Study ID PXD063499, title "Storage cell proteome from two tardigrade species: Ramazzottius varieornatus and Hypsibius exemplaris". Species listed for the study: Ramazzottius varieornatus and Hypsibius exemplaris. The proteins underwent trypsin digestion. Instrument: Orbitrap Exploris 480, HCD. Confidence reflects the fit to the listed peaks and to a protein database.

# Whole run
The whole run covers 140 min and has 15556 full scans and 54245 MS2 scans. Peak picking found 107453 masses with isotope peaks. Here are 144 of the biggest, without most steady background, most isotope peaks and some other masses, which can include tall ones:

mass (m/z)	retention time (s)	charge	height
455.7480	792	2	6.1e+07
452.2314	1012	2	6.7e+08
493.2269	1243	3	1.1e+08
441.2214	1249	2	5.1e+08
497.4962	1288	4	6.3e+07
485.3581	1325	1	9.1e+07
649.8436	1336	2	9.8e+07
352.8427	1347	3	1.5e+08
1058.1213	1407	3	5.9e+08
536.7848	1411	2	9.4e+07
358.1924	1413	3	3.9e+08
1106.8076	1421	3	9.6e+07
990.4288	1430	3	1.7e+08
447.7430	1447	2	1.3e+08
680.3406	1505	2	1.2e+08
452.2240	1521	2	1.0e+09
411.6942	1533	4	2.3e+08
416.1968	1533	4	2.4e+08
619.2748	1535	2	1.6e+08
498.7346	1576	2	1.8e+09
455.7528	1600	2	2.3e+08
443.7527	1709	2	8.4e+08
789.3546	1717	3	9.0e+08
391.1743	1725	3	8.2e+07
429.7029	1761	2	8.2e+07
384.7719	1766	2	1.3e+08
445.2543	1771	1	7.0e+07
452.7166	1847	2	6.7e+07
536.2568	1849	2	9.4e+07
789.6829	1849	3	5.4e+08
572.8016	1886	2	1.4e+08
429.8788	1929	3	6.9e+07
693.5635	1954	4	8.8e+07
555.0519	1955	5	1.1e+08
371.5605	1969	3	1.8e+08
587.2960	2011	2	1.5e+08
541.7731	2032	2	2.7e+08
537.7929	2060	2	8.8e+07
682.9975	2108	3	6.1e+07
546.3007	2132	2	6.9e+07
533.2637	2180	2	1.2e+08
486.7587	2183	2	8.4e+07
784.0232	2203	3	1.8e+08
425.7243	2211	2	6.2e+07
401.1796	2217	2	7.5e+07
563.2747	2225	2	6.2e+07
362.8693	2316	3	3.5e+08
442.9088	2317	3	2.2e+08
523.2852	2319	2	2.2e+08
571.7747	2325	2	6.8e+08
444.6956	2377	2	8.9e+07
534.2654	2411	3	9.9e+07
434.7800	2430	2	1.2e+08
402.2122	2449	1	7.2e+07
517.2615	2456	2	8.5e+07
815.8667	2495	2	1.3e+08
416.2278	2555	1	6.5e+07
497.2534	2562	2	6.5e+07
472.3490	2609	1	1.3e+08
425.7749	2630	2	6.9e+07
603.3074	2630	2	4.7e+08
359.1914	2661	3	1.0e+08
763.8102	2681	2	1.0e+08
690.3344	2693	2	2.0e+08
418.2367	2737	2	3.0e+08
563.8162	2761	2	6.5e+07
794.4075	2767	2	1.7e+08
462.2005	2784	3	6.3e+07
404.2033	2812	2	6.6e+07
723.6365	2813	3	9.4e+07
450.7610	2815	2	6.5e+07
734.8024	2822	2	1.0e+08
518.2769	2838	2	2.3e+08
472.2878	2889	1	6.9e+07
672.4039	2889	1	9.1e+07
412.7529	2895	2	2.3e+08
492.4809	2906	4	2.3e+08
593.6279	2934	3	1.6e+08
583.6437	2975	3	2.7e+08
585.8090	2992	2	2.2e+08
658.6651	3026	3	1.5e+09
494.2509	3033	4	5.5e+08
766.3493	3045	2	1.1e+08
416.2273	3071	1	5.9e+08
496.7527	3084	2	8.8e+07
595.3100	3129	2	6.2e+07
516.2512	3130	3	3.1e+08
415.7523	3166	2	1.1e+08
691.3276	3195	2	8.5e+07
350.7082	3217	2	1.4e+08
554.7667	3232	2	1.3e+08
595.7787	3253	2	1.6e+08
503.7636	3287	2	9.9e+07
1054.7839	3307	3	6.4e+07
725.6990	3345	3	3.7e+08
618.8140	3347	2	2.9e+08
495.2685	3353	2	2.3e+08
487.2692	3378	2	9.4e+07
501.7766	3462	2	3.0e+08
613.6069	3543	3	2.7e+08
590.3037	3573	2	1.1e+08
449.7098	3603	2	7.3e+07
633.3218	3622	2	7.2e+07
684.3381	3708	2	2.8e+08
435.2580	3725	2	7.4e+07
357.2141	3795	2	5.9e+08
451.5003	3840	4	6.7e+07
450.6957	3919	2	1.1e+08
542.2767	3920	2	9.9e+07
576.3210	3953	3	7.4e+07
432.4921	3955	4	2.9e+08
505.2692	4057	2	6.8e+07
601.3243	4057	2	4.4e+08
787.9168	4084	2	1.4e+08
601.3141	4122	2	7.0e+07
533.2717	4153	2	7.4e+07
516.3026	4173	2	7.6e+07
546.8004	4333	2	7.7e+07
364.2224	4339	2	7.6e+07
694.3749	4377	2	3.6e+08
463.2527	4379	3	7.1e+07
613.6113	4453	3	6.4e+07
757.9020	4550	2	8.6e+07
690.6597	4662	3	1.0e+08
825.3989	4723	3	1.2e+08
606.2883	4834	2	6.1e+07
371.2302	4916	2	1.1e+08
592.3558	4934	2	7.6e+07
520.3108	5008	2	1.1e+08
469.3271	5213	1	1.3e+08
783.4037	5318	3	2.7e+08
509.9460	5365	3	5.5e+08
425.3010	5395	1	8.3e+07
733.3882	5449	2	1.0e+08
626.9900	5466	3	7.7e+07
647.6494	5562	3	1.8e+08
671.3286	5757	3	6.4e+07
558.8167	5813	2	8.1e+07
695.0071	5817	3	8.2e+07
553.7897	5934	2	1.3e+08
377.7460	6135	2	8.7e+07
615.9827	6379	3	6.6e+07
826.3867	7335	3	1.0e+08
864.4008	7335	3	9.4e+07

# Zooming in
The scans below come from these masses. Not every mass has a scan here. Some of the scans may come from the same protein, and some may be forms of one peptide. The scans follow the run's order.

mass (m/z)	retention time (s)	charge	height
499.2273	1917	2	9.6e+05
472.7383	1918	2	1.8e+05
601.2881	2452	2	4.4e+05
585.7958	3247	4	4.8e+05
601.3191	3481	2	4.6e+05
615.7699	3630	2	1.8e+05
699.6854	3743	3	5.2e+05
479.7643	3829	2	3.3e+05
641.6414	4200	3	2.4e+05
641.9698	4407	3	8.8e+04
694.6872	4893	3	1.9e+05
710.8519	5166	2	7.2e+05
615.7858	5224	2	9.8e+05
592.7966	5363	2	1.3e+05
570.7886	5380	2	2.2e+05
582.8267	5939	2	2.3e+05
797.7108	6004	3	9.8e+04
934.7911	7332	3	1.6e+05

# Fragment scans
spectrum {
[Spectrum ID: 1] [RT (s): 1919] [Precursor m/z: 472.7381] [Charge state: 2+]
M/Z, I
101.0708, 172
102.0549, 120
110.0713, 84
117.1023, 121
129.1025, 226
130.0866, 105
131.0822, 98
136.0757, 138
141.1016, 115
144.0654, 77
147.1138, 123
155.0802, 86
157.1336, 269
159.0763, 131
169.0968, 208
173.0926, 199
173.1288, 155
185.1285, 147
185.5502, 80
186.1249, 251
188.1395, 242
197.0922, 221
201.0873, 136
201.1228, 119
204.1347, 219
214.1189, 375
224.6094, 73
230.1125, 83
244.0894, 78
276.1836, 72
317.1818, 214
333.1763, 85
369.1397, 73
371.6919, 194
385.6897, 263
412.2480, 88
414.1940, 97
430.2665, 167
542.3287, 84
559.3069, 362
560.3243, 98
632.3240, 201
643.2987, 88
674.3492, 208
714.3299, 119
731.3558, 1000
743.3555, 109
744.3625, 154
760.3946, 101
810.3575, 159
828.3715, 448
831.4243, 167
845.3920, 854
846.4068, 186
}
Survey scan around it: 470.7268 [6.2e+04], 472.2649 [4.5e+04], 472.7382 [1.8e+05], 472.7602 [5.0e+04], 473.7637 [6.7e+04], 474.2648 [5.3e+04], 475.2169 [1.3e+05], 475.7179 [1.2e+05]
Peak annotations: none
Call: no reliable match

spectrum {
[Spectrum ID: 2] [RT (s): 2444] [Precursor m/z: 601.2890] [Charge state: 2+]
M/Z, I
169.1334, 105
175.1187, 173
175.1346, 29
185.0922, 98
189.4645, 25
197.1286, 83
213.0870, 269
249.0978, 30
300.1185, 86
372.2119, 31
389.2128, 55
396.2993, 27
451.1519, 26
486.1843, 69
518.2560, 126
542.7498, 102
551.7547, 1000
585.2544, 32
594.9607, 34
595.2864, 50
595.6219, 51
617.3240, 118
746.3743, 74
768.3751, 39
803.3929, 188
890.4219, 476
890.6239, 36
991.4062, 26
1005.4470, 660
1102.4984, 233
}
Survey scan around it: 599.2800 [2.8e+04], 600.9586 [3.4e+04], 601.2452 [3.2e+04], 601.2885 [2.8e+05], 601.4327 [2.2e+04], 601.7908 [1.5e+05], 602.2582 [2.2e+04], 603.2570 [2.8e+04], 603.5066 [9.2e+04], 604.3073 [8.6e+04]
Peak annotations: 175.1187 [y1 +R]; 389.2128 [y3 +VD]; 518.2560 [y4 +E]; 617.3240 [y5 +V]; 746.3743 [y6 +E]; 803.3929 [y7 +G]; 890.4219 [y8 +S]; 1005.4470 [y9 +D]; 1102.4984 [y10 +P]; 551.7547 [y10++]; 197.1286 [b2 +VP]; 585.2544 [b6]; 542.7498 [y10-H2O++]; 169.1334 [a2]; 185.0922 [internal PD-CO]; 213.0870 [internal PD]; 300.1185 [internal PDS]; 486.1843 [internal PDSGE]
Call: VPDSGEVEVDR, firm
Source protein: Aldehyde dehydrogenase domain-containing protein (RvY_14592-1, A0A1D1W0A5)

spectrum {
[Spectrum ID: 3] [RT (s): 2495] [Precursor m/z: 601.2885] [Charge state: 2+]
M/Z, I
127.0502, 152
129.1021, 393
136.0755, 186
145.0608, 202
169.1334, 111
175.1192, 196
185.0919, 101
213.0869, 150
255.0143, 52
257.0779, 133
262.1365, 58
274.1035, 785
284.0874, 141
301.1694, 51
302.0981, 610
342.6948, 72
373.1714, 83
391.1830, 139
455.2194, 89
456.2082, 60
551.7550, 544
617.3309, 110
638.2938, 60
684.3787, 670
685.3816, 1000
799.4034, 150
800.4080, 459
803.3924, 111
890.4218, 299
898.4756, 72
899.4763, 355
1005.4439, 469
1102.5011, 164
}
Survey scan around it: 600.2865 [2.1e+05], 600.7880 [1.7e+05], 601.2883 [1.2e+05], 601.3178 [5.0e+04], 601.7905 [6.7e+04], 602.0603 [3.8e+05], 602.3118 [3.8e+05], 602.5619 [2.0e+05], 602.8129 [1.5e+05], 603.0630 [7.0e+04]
Same precursor as scan 2. Shared peaks include that scan's y1, y5, y7, y8, y9, y10 and y10++.
Peak annotations: 175.1192 [y1 +R]; 617.3309 [y5]; 803.3924 [y7 +GE]; 890.4218 [y8 +S]; 1005.4439 [y9 +D]; 1102.5011 [y10 +P]; 551.7550 [y10++]; 456.2082 [b5]; 169.1334 [a2]; 274.1035 [internal SGE]; 373.1714 [internal SGEV]
Call: VPDSGEVEVDR, firm
Source protein: Aldehyde dehydrogenase domain-containing protein (RvY_14592-1, A0A1D1W0A5)

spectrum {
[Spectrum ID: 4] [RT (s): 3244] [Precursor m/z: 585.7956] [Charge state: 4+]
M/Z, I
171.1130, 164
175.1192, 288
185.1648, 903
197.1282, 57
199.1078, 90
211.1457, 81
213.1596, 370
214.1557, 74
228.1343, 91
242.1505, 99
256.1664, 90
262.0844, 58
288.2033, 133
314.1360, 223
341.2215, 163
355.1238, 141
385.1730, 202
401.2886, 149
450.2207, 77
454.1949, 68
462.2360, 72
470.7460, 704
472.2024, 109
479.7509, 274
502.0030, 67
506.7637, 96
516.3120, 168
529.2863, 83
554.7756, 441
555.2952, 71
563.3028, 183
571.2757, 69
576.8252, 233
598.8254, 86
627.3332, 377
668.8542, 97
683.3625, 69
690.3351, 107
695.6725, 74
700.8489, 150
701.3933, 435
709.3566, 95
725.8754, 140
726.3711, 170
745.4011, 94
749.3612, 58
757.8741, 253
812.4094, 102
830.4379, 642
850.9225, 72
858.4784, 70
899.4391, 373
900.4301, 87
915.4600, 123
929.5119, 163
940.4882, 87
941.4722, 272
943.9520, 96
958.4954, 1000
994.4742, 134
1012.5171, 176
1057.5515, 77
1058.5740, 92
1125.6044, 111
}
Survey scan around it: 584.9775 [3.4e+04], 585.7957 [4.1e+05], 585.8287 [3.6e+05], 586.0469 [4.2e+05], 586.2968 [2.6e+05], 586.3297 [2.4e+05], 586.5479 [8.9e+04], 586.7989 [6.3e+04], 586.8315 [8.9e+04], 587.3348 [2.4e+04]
Peak annotations: 555.2952 [y4]; 683.3625 [y5 +Q]; 812.4094 [y6 +E]; 899.4391 [y7 +S]; 450.2207 [y7++]; 1012.5171 [y8 +I]; 506.7637 [y8++]; 1125.6044 [y9 +L]; 563.3028 [y9++]; 598.8254 [y10++ +A]; 627.3332 [y11++ +G]; 700.8489 [y12++ +M[+15.9949]]; 757.8741 [y13++ +N]; 850.9225 [y15++ +SV]; 943.9520 [y17++ +DA]; 994.4742 [y18++ +T]; 695.6725 [y19+++ +P]; 256.1664 [b3 +VGV]; 940.4882 [b10]; 668.8542 [y12-CH4SO++]; 725.8754 [y13-CH4SO++]; 749.3612 [y13-NH3++]; 709.3566 [b8-H2O]; 242.1505 [internal GAL]; 314.1360 [internal PTD]; 385.1730 [internal PTDA]; 472.2024 [internal PTDAS]; 571.2757 [internal PTDASV]; 726.3711 [y13-CH4SO++ isotope]
Call: VGVPTDASVNM[+15.9949]GALISEQHRDK, firm
Source protein: Aldehyde dehydrogenase domain-containing protein (RvY_14592-1, A0A1D1W0A5)

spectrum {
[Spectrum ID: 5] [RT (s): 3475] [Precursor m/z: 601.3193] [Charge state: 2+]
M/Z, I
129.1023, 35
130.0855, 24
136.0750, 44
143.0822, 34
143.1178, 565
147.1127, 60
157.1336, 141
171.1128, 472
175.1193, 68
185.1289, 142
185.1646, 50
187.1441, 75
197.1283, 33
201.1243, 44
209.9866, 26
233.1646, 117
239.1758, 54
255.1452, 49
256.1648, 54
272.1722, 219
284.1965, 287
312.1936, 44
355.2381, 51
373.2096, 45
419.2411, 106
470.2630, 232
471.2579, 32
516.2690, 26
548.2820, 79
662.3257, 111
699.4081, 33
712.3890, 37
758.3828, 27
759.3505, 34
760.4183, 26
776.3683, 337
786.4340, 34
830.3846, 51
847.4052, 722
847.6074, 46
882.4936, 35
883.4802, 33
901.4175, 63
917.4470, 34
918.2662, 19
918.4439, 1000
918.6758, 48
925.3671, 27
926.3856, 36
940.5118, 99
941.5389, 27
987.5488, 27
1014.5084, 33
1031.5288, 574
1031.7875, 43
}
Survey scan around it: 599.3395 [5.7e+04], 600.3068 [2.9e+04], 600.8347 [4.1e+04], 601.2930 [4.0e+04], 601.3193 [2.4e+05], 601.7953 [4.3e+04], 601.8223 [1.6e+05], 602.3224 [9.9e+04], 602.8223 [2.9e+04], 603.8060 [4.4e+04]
Peak annotations: 175.1193 [y1 +R]; 272.1722 [y2 +P]; 419.2411 [y3 +F]; 548.2820 [y4 +E]; 662.3257 [y5 +N]; 776.3683 [y6 +N]; 847.4052 [y7 +A]; 918.4439 [y8 +A]; 1031.5288 [y9 +L]; 516.2690 [y9++]; 171.1128 [b2 +AV]; 284.1965 [b3 +L]; 355.2381 [b4 +A]; 255.1452 [y2-NH3]; 759.3505 [y6-NH3]; 830.3846 [y7-NH3]; 901.4175 [y8-NH3]; 1014.5084 [y9-NH3]; 143.1178 [a2]; 143.0822 [internal AA]; 157.1336 [internal LA-CO]; 185.1289 [internal LA]; 256.1648 [internal LAA]
Call: AVLAANNEFPR, firm
Source protein: Aldehyde dehydrogenase domain-containing protein (RvY_14592-1, A0A1D1W0A5)

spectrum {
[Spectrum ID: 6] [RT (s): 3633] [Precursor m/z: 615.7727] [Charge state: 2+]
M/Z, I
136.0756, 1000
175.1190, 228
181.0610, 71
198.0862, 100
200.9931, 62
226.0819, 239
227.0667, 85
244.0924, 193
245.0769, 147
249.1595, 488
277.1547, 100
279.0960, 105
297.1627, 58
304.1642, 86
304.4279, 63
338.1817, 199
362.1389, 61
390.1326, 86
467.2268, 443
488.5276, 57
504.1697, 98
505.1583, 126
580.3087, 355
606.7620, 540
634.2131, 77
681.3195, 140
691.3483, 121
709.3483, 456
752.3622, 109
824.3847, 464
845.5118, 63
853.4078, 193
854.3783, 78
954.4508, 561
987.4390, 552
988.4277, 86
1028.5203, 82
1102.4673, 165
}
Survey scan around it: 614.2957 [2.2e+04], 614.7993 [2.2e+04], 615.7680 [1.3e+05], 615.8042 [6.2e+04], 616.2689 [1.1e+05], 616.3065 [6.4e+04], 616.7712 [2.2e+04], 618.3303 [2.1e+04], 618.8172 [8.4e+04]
Peak annotations: 175.1190 [y1 +R]; 304.1642 [y2 +E]; 467.2268 [y3 +Y]; 580.3087 [y4 +L]; 709.3483 [y5 +E]; 824.3847 [y6 +D]; 987.4390 [y7 +Y]; 1102.4673 [y8 +D]; 244.0924 [b2 +QD]; 691.3483 [y5-H2O]; 226.0819 [b2-H2O]; 227.0667 [b2-NH3]; 390.1326 [b3-NH3]; 504.1697 [b4-H2O]; 505.1583 [b4-NH3]; 606.7620 [prec-H2O++]; 245.0769 [internal DE]; 249.1595 [internal LY-CO]; 277.1547 [internal LY]; 279.0960 [internal DY]; 136.0756 [imm(Y)]
Call: QDYDELYER, good
Source protein: H(+)-transporting two-sector ATPase (RvY_05477-1, A0A1D1UVQ6)

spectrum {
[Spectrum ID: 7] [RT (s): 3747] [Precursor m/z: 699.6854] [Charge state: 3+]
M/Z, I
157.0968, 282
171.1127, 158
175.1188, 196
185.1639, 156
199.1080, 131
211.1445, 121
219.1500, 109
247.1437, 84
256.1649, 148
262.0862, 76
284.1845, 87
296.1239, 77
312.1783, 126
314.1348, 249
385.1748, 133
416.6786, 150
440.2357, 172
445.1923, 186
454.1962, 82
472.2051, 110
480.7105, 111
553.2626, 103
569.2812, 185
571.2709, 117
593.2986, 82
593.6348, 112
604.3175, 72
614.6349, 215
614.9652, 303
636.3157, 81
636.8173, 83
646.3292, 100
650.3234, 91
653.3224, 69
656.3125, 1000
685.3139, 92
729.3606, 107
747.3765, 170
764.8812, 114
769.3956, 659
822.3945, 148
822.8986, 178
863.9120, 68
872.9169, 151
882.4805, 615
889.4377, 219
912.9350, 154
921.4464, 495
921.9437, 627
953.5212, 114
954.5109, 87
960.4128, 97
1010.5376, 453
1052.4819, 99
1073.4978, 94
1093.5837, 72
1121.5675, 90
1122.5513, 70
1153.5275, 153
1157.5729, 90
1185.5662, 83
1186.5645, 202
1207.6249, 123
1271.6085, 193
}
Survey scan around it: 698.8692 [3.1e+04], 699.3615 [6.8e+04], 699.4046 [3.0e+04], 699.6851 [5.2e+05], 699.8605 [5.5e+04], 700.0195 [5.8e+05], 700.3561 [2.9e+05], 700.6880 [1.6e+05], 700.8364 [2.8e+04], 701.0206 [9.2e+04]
Compared with scan 4, this peptide measures about 243.12 Da lighter. Shared peaks include scan 4's b3. Moved by the same mass: that scan's y4 to 312.1783 (y2 here), y5 to 440.2357 (y3 here), y6 to 569.2812 (y4 here), y7 to 656.3125 (y5 here), y8 to 769.3956 (y6 here).
Peak annotations: 175.1188 [y1 +R]; 312.1783 [y2 +H]; 440.2357 [y3 +Q]; 569.2812 [y4 +E]; 656.3125 [y5 +S]; 769.3956 [y6 +I]; 882.4805 [y7 +L]; 953.5212 [y8 +A]; 1010.5376 [y9 +G]; 1157.5729 [y10 +M[+15.9949]]; 1271.6085 [y11 +N]; 636.3157 [y11++]; 729.3606 [y13++ +SV]; 764.8812 [y14++ +A]; 822.3945 [y15++ +D]; 872.9169 [y16++ +T]; 921.4464 [y17++ +P]; 614.6349 [y17+++]; 157.0968 [b2 +VG]; 256.1649 [b3 +V]; 1207.6249 [y11-CH4SO]; 604.3175 [y11-CH4SO++]; 863.9120 [y16-H2O++]; 912.9350 [y17-NH3++]; 171.1127 [internal PT-CO]; 199.1080 [internal PT]; 262.0862 [internal NM[+15.9949]]; 296.1239 [internal PTD-H2O]; 314.1348 [internal PTD]; 385.1748 [internal PTDA]; 472.2051 [internal PTDAS]; 571.2709 [internal PTDASV]; 614.9652 [y17+++ isotope]; 636.8173 [y11++ isotope]; 822.8986 [y15++ isotope]; 921.9437 [y17++ isotope]
Call: VGVPTDASVNM[+15.9949]GALISEQHR, firm
Source protein: Aldehyde dehydrogenase domain-containing protein (RvY_14592-1, A0A1D1W0A5)

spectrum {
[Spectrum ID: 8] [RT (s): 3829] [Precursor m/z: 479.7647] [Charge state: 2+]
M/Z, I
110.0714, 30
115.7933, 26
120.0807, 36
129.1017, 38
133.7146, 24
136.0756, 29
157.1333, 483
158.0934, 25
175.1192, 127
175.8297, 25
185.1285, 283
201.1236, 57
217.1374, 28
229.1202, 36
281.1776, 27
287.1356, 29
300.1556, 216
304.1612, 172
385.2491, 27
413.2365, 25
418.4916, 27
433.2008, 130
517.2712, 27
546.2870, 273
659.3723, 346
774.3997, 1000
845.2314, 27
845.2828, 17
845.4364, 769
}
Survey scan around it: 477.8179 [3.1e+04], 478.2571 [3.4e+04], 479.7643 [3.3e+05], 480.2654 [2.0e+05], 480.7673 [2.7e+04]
Peak annotations: 175.1192 [y1 +R]; 304.1612 [y2 +E]; 433.2008 [y3 +E]; 546.2870 [y4 +L]; 659.3723 [y5 +L]; 774.3997 [y6 +D]; 845.4364 [y7 +A]; 185.1285 [b2 +IA]; 300.1556 [b3 +D]; 413.2365 [b4 +L]; 158.0934 [y1-NH3]; 287.1356 [y2-NH3]; 157.1333 [a2]; 201.1236 [internal DL-CO]; 229.1202 [internal DL]
Call: IADLLEER, firm
Source protein: Aldehyde dehydrogenase domain-containing protein (RvY_14592-1, A0A1D1W0A5)

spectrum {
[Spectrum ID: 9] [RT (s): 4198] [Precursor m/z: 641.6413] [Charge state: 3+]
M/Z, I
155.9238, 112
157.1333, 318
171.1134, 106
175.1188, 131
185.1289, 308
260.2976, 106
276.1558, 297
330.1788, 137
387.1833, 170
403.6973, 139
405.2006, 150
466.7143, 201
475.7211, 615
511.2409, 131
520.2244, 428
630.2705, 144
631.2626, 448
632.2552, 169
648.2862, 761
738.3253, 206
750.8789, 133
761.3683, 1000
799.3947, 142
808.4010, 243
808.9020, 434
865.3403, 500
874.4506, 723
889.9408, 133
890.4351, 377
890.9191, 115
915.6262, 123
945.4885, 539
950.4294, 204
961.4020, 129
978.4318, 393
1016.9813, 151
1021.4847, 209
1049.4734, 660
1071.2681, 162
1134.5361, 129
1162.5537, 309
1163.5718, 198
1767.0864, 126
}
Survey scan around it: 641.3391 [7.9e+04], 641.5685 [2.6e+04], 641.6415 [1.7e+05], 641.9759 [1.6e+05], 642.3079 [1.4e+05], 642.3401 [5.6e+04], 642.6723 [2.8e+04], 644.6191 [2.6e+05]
Peak annotations: 276.1558 [y2 +EK]; 405.2006 [y3 +E]; 520.2244 [y4 +D]; 648.2862 [y5 +Q]; 761.3683 [y6 +I]; 874.4506 [y7 +L]; 945.4885 [y8 +A]; 750.8789 [y13++]; 808.4010 [y14++ +D]; 889.9408 [y15++ +Y]; 865.3403 [b8]; 978.4318 [b9 +L]; 1049.4734 [b10 +A]; 1162.5537 [b11 +L]; 387.1833 [y3-H2O]; 630.2705 [y5-H2O]; 631.2626 [y5-NH3]; 799.3947 [y14-H2O++]; 961.4020 [b9-NH3]; 950.4294 [a9]; 157.1333 [internal LA-CO]; 171.1134 [internal GL]; 185.1289 [internal LA]; 808.9020 [y14++ isotope]
Call: GSYDDRNGLALIQDEEK, firm
Source protein: H(+)-transporting two-sector ATPase (RvY_05477-1, A0A1D1UVQ6)

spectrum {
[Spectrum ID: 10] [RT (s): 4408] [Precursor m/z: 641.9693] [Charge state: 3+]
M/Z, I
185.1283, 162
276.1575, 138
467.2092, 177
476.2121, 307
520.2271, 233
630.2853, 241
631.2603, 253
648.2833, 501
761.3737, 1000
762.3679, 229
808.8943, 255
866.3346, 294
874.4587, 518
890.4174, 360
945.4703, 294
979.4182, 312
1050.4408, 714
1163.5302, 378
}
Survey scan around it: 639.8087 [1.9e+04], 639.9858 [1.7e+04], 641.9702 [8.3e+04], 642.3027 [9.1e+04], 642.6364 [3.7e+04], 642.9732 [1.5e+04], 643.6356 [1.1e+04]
Relative to scan 9, this peptide measures about 0.98 Da heavier. Shared peaks include that scan's y2, y4, y5, y6, y7 and y8. Shifted by that mass, divided by the ion's charge: that scan's b8 to 866.3346, b9 to 979.4182, b10 to 1050.4408, b11 to 1163.5302, y14++ to 808.8943.
Peak annotations: 276.1575 [y2 +EK]; 520.2271 [y4 +DE]; 648.2833 [y5 +Q]; 761.3737 [y6 +I]; 874.4587 [y7 +L]; 945.4703 [y8 +A]; 808.8943 [y14++]; 890.4174 [y15++ +Y]; 866.3346 [b8]; 979.4182 [b9 +L]; 1050.4408 [b10 +A]; 1163.5302 [b11 +L]; 630.2853 [y5-H2O]; 631.2603 [y5-NH3]; 185.1283 [internal LA]
Call: GSYDDRN[+0.9840]GLALIQDEEK, good
Source protein: H(+)-transporting two-sector ATPase (RvY_05477-1, A0A1D1UVQ6)

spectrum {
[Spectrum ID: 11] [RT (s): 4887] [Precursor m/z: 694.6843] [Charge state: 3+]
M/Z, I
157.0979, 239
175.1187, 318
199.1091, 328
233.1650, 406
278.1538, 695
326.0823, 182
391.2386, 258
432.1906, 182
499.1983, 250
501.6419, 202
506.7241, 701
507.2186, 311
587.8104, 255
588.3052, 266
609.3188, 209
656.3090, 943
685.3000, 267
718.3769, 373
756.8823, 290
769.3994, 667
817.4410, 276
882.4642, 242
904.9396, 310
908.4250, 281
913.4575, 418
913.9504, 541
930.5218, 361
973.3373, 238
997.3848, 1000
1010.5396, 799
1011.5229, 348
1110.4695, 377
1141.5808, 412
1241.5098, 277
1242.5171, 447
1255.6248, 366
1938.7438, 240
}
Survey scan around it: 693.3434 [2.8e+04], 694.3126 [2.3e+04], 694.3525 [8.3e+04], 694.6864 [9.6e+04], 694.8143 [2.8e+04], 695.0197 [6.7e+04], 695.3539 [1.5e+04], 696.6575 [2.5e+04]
Peak annotations: 175.1187 [y1 +R]; 656.3090 [y5]; 769.3994 [y6 +I]; 882.4642 [y7 +L]; 1010.5396 [y9 +GA]; 1141.5808 [y10 +M]; 1255.6248 [y11 +N]; 756.8823 [y14++ +ASV]; 913.4575 [y17++ +PTD]; 157.0979 [b2 +VG]; 904.9396 [y17-NH3++]; 432.1906 [internal SVNM]
Call: VGVPTDASVNMGALISEQHR isolated at M+1, good
Source protein: Aldehyde dehydrogenase domain-containing protein (RvY_14592-1, A0A1D1W0A5)

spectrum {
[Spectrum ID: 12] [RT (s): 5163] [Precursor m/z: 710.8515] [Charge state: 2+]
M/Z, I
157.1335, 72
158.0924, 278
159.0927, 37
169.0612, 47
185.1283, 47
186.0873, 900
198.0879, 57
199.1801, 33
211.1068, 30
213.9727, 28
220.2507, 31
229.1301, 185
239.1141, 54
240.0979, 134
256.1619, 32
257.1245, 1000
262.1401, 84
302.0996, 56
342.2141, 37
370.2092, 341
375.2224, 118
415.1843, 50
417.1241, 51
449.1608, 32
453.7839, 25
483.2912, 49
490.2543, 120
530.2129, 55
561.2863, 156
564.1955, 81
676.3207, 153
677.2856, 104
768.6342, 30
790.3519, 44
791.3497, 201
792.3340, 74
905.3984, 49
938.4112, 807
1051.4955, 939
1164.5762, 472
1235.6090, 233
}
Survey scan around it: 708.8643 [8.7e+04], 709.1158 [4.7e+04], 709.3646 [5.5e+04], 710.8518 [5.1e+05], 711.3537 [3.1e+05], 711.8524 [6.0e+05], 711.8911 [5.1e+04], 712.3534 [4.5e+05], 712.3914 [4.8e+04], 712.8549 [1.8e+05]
Peak annotations: 262.1401 [y2 +DK]; 375.2224 [y3 +L]; 490.2543 [y4 +D]; 561.2863 [y5 +A]; 676.3207 [y6 +D]; 791.3497 [y7 +D]; 938.4112 [y8 +F]; 1051.4955 [y9 +I]; 1164.5762 [y10 +I]; 1235.6090 [y11 +A]; 186.0873 [b2 +NA]; 257.1245 [b3 +A]; 370.2092 [b4 +I]; 483.2912 [b5 +I]; 169.0612 [b2-NH3]; 239.1141 [b3-H2O]; 240.0979 [b3-NH3]; 158.0924 [a2]; 229.1301 [a3]; 342.2141 [a4]; 157.1335 [internal AI-CO]; 185.1283 [internal AI]; 302.0996 [internal DDA]; 415.1843 [internal DADL]; 417.1241 [internal DDAD]
Call: NAAIIFDDADLDK, firm
Source protein: Aldehyde dehydrogenase domain-containing protein (RvY_14592-1, A0A1D1W0A5)

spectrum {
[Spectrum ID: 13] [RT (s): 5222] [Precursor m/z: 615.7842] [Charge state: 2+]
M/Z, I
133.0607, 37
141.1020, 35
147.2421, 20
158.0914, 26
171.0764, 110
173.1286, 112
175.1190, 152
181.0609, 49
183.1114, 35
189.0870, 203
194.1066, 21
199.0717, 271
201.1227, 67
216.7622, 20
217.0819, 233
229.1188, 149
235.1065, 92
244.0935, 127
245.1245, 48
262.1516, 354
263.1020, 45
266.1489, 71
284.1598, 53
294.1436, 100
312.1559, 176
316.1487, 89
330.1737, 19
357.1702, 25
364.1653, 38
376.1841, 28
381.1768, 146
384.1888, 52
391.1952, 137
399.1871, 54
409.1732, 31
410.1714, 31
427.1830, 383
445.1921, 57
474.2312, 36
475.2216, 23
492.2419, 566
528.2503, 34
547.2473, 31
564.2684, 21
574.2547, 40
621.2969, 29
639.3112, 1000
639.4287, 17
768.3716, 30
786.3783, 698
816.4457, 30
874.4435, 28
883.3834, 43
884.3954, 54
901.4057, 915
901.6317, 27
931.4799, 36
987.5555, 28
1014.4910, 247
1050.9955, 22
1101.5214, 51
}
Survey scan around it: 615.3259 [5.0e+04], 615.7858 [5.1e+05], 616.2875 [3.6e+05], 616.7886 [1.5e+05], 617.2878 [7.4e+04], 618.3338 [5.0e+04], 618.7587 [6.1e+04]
Peak annotations: 175.1190 [y1 +R]; 262.1516 [y2 +S]; 391.1952 [y3 +E]; 492.2419 [y4 +T]; 639.3112 [y5 +F]; 786.3783 [y6 +F]; 901.4057 [y7 +D]; 1014.4910 [y8 +L]; 1101.5214 [y9 +S]; 217.0819 [b2 +ES]; 445.1921 [b4 +LD]; 158.0914 [y1-NH3]; 245.1245 [y2-NH3]; 474.2312 [y4-H2O]; 621.2969 [y5-H2O]; 768.3716 [y6-H2O]; 199.0717 [b2-H2O]; 312.1559 [b3-H2O]; 427.1830 [b4-H2O]; 574.2547 [b5-H2O]; 189.0870 [a2]; 173.1286 [internal SL-CO]; 183.1114 [internal SL-H2O]; 201.1227 [internal SL]; 229.1188 [internal LD]; 235.1065 [internal DF-CO]; 263.1020 [internal DF]; 316.1487 [internal SLD]; 376.1841 [internal LDF]; 410.1714 [internal DFF]
Call: ESLDFFTESR, firm
Source protein: Aldehyde dehydrogenase domain-containing protein (RvY_14592-1, A0A1D1W0A5)

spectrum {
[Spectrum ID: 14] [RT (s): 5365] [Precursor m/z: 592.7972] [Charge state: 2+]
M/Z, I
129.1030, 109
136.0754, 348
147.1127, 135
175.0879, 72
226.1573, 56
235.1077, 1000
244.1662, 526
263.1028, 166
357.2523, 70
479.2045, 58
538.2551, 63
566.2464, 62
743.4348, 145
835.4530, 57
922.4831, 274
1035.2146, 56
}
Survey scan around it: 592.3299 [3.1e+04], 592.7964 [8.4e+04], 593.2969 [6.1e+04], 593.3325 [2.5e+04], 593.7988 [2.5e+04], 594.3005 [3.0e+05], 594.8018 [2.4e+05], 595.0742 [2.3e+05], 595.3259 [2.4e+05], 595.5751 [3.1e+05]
Peak annotations: 147.1127 [y1 +K]; 244.1662 [y2 +P]; 357.2523 [y3 +I]; 835.4530 [y7]; 922.4831 [y8 +S]; 263.1028 [b2 +DF]; 129.1030 [y1-H2O]; 226.1573 [y2-H2O]; 235.1077 [a2]; 136.0754 [imm(Y)]
Call: DFSDSIYIPK, good
Source protein: H(+)-transporting two-sector ATPase (RvY_05477-1, A0A1D1UVQ6)

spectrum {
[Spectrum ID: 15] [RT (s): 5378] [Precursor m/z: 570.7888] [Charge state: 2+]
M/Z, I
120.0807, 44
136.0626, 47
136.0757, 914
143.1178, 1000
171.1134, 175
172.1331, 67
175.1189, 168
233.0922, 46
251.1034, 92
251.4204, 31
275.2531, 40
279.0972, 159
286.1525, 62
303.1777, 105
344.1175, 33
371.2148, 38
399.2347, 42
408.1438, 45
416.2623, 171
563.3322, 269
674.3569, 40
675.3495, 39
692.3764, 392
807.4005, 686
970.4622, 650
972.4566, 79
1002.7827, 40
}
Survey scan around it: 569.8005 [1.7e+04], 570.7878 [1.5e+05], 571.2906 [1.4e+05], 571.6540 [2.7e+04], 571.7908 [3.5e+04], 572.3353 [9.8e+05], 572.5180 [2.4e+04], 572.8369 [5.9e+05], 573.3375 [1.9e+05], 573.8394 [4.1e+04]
Peak annotations: 175.1189 [y1 +R]; 303.1777 [y2 +Q]; 416.2623 [y3 +L]; 563.3322 [y4 +F]; 692.3764 [y5 +E]; 807.4005 [y6 +D]; 970.4622 [y7 +Y]; 171.1134 [b2 +GI]; 286.1525 [y2-NH3]; 399.2347 [y3-NH3]; 674.3569 [y5-H2O]; 675.3495 [y5-NH3]; 143.1178 [a2]; 251.1034 [internal YD-CO]; 279.0972 [internal YD]; 408.1438 [internal YDE]; 120.0807 [imm(F)]; 136.0757 [imm(Y)]
Call: GIYDEFLQR, firm
Source protein: Aldehyde dehydrogenase domain-containing protein (RvY_14592-1, A0A1D1W0A5)

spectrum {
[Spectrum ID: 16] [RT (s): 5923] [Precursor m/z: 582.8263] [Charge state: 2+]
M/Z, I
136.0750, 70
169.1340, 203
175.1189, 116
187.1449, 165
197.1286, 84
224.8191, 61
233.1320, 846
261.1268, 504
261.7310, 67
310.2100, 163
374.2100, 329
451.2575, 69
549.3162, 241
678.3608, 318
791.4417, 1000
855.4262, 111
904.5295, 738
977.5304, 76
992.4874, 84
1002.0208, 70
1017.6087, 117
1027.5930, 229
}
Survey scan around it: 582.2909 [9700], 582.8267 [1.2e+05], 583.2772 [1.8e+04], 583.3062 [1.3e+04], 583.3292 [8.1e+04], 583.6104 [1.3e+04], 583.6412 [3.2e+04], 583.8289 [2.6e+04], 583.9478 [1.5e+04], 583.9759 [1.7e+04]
Peak annotations: 175.1189 [y1 +R]; 549.3162 [y4 +NFI]; 678.3608 [y5 +E]; 791.4417 [y6 +L]; 904.5295 [y7 +I]; 1017.6087 [y8 +L]; 261.1268 [b2 +M[+15.9949]L]; 374.2100 [b3 +I]; 197.1286 [b2-CH4SO]; 310.2100 [b3-CH4SO]; 233.1320 [a2]
Call: M[+15.9949]LILENFIR, firm
Source protein: Aldehyde dehydrogenase domain-containing protein (RvY_14592-1, A0A1D1W0A5)

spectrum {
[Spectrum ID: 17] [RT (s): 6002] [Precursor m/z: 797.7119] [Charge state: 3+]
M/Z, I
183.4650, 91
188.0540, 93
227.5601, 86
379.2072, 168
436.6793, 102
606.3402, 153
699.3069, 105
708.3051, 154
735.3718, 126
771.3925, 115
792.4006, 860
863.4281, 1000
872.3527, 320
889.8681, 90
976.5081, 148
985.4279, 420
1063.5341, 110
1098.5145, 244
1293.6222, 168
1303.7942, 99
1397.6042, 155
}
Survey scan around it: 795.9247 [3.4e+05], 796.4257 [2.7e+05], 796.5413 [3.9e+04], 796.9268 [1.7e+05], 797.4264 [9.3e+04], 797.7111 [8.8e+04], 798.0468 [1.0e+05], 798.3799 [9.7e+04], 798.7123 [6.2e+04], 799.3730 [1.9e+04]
Peak annotations: 379.2072 [y3 +FGR]; 606.3402 [y5 +NI]; 735.3718 [y6 +E]; 792.4006 [y7 +G]; 863.4281 [y8 +A]; 976.5081 [y9 +L]; 1063.5341 [y10 +S]; 1293.6222 [y12 +DD]; 872.3527 [b8]; 436.6793 [b8++]; 985.4279 [b9 +L]; 1098.5145 [b10 +I]; 708.3051 [b13++ +DDS]; 1397.6042 [b13-H2O]; 699.3069 [b13-H2O++]
Call: ADDQGRNDLIDDSLAGENIFGR, good
Source protein: Peptidase M12A domain-containing protein (RvY_16955-1, A0A1D1W2V7)

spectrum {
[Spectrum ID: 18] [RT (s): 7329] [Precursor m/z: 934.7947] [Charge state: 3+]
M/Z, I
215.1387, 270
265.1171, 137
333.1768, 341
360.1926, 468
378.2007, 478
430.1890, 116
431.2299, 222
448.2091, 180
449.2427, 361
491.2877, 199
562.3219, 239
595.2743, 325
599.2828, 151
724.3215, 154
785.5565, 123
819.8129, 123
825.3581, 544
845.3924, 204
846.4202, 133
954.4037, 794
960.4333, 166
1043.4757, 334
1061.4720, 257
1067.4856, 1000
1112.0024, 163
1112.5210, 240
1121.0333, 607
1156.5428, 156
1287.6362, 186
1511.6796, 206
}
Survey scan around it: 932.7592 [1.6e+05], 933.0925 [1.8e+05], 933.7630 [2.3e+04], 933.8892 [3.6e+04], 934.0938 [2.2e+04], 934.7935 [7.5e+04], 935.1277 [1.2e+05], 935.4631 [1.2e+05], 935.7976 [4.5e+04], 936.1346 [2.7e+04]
Peak annotations: 333.1768 [y3 +GEK]; 448.2091 [y4 +D]; 595.2743 [y5 +F]; 724.3215 [y6 +E]; 825.3581 [y7 +T]; 954.4037 [y8 +E]; 1067.4856 [y9 +L]; 1511.6796 [y13]; 1121.0333 [y20++]; 1156.5428 [y21++ +A]; 215.1387 [b2 +IT]; 378.2007 [b3 +Y]; 491.2877 [b4 +I]; 562.3219 [b5 +A]; 430.1890 [y4-H2O]; 1112.0024 [y20-H2O++]; 1112.5210 [y20-NH3++]; 360.1926 [b3-H2O]; 265.1171 [internal TY]; 449.2427 [internal TYIA]
Call: ITYIAPPGTYTIDDTILETEFDGEK, firm
Source protein: H(+)-transporting two-sector ATPase (RvY_05477-1, A0A1D1UVQ6)

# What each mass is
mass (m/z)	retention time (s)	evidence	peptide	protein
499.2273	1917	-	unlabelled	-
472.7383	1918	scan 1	unlabelled	-
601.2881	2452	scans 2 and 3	VPDSGEVEVDR	Aldehyde dehydrogenase domain-containing protein (A0A1D1W0A5)
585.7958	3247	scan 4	VGVPTDASVNM[+15.9949]GALISEQHRDK	Aldehyde dehydrogenase domain-containing protein (A0A1D1W0A5)
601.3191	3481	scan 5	AVLAANNEFPR	Aldehyde dehydrogenase domain-containing protein (A0A1D1W0A5)
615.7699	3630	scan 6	QDYDELYER	H(+)-transporting two-sector ATPase (A0A1D1UVQ6)
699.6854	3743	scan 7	VGVPTDASVNM[+15.9949]GALISEQHR	Aldehyde dehydrogenase domain-containing protein (A0A1D1W0A5)
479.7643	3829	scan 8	IADLLEER	Aldehyde dehydrogenase domain-containing protein (A0A1D1W0A5)
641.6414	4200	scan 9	GSYDDRNGLALIQDEEK	H(+)-transporting two-sector ATPase (A0A1D1UVQ6)
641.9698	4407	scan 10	GSYDDRN[+0.9840]GLALIQDEEK	H(+)-transporting two-sector ATPase (A0A1D1UVQ6)
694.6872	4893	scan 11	VGVPTDASVNMGALISEQHR isolated at M+1	Aldehyde dehydrogenase domain-containing protein (A0A1D1W0A5)
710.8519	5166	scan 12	NAAIIFDDADLDK	Aldehyde dehydrogenase domain-containing protein (A0A1D1W0A5)
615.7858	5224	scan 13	ESLDFFTESR	Aldehyde dehydrogenase domain-containing protein (A0A1D1W0A5)
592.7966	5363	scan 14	DFSDSIYIPK	H(+)-transporting two-sector ATPase (A0A1D1UVQ6)
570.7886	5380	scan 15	GIYDEFLQR	Aldehyde dehydrogenase domain-containing protein (A0A1D1W0A5)
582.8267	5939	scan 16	M[+15.9949]LILENFIR	Aldehyde dehydrogenase domain-containing protein (A0A1D1W0A5)
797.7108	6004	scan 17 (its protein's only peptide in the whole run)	ADDQGRNDLIDDSLAGENIFGR	Peptidase M12A domain-containing protein (A0A1D1W2V7) (rests on one peptide)
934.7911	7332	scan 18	ITYIAPPGTYTIDDTILETEFDGEK	H(+)-transporting two-sector ATPase (A0A1D1UVQ6)

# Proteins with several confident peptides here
- Scans 2, 3, 4, 5, 7, 8, 11, 12, 13, 15 and 16: 9 peptides of Aldehyde dehydrogenase domain-containing protein (RvY_14592-1, A0A1D1W0A5). These scans cover residues 7-15, 41-62, 78-85, 260-272, 300-308, 318-339 and 474-483 of its 490 residues.
- Scans 6, 9, 10, 14 and 18: 4 peptides of H(+)-transporting two-sector ATPase (RvY_05477-1, A0A1D1UVQ6). These scans cover residues 4-20, 117-126, 182-206 and 605-613 of its 623 residues.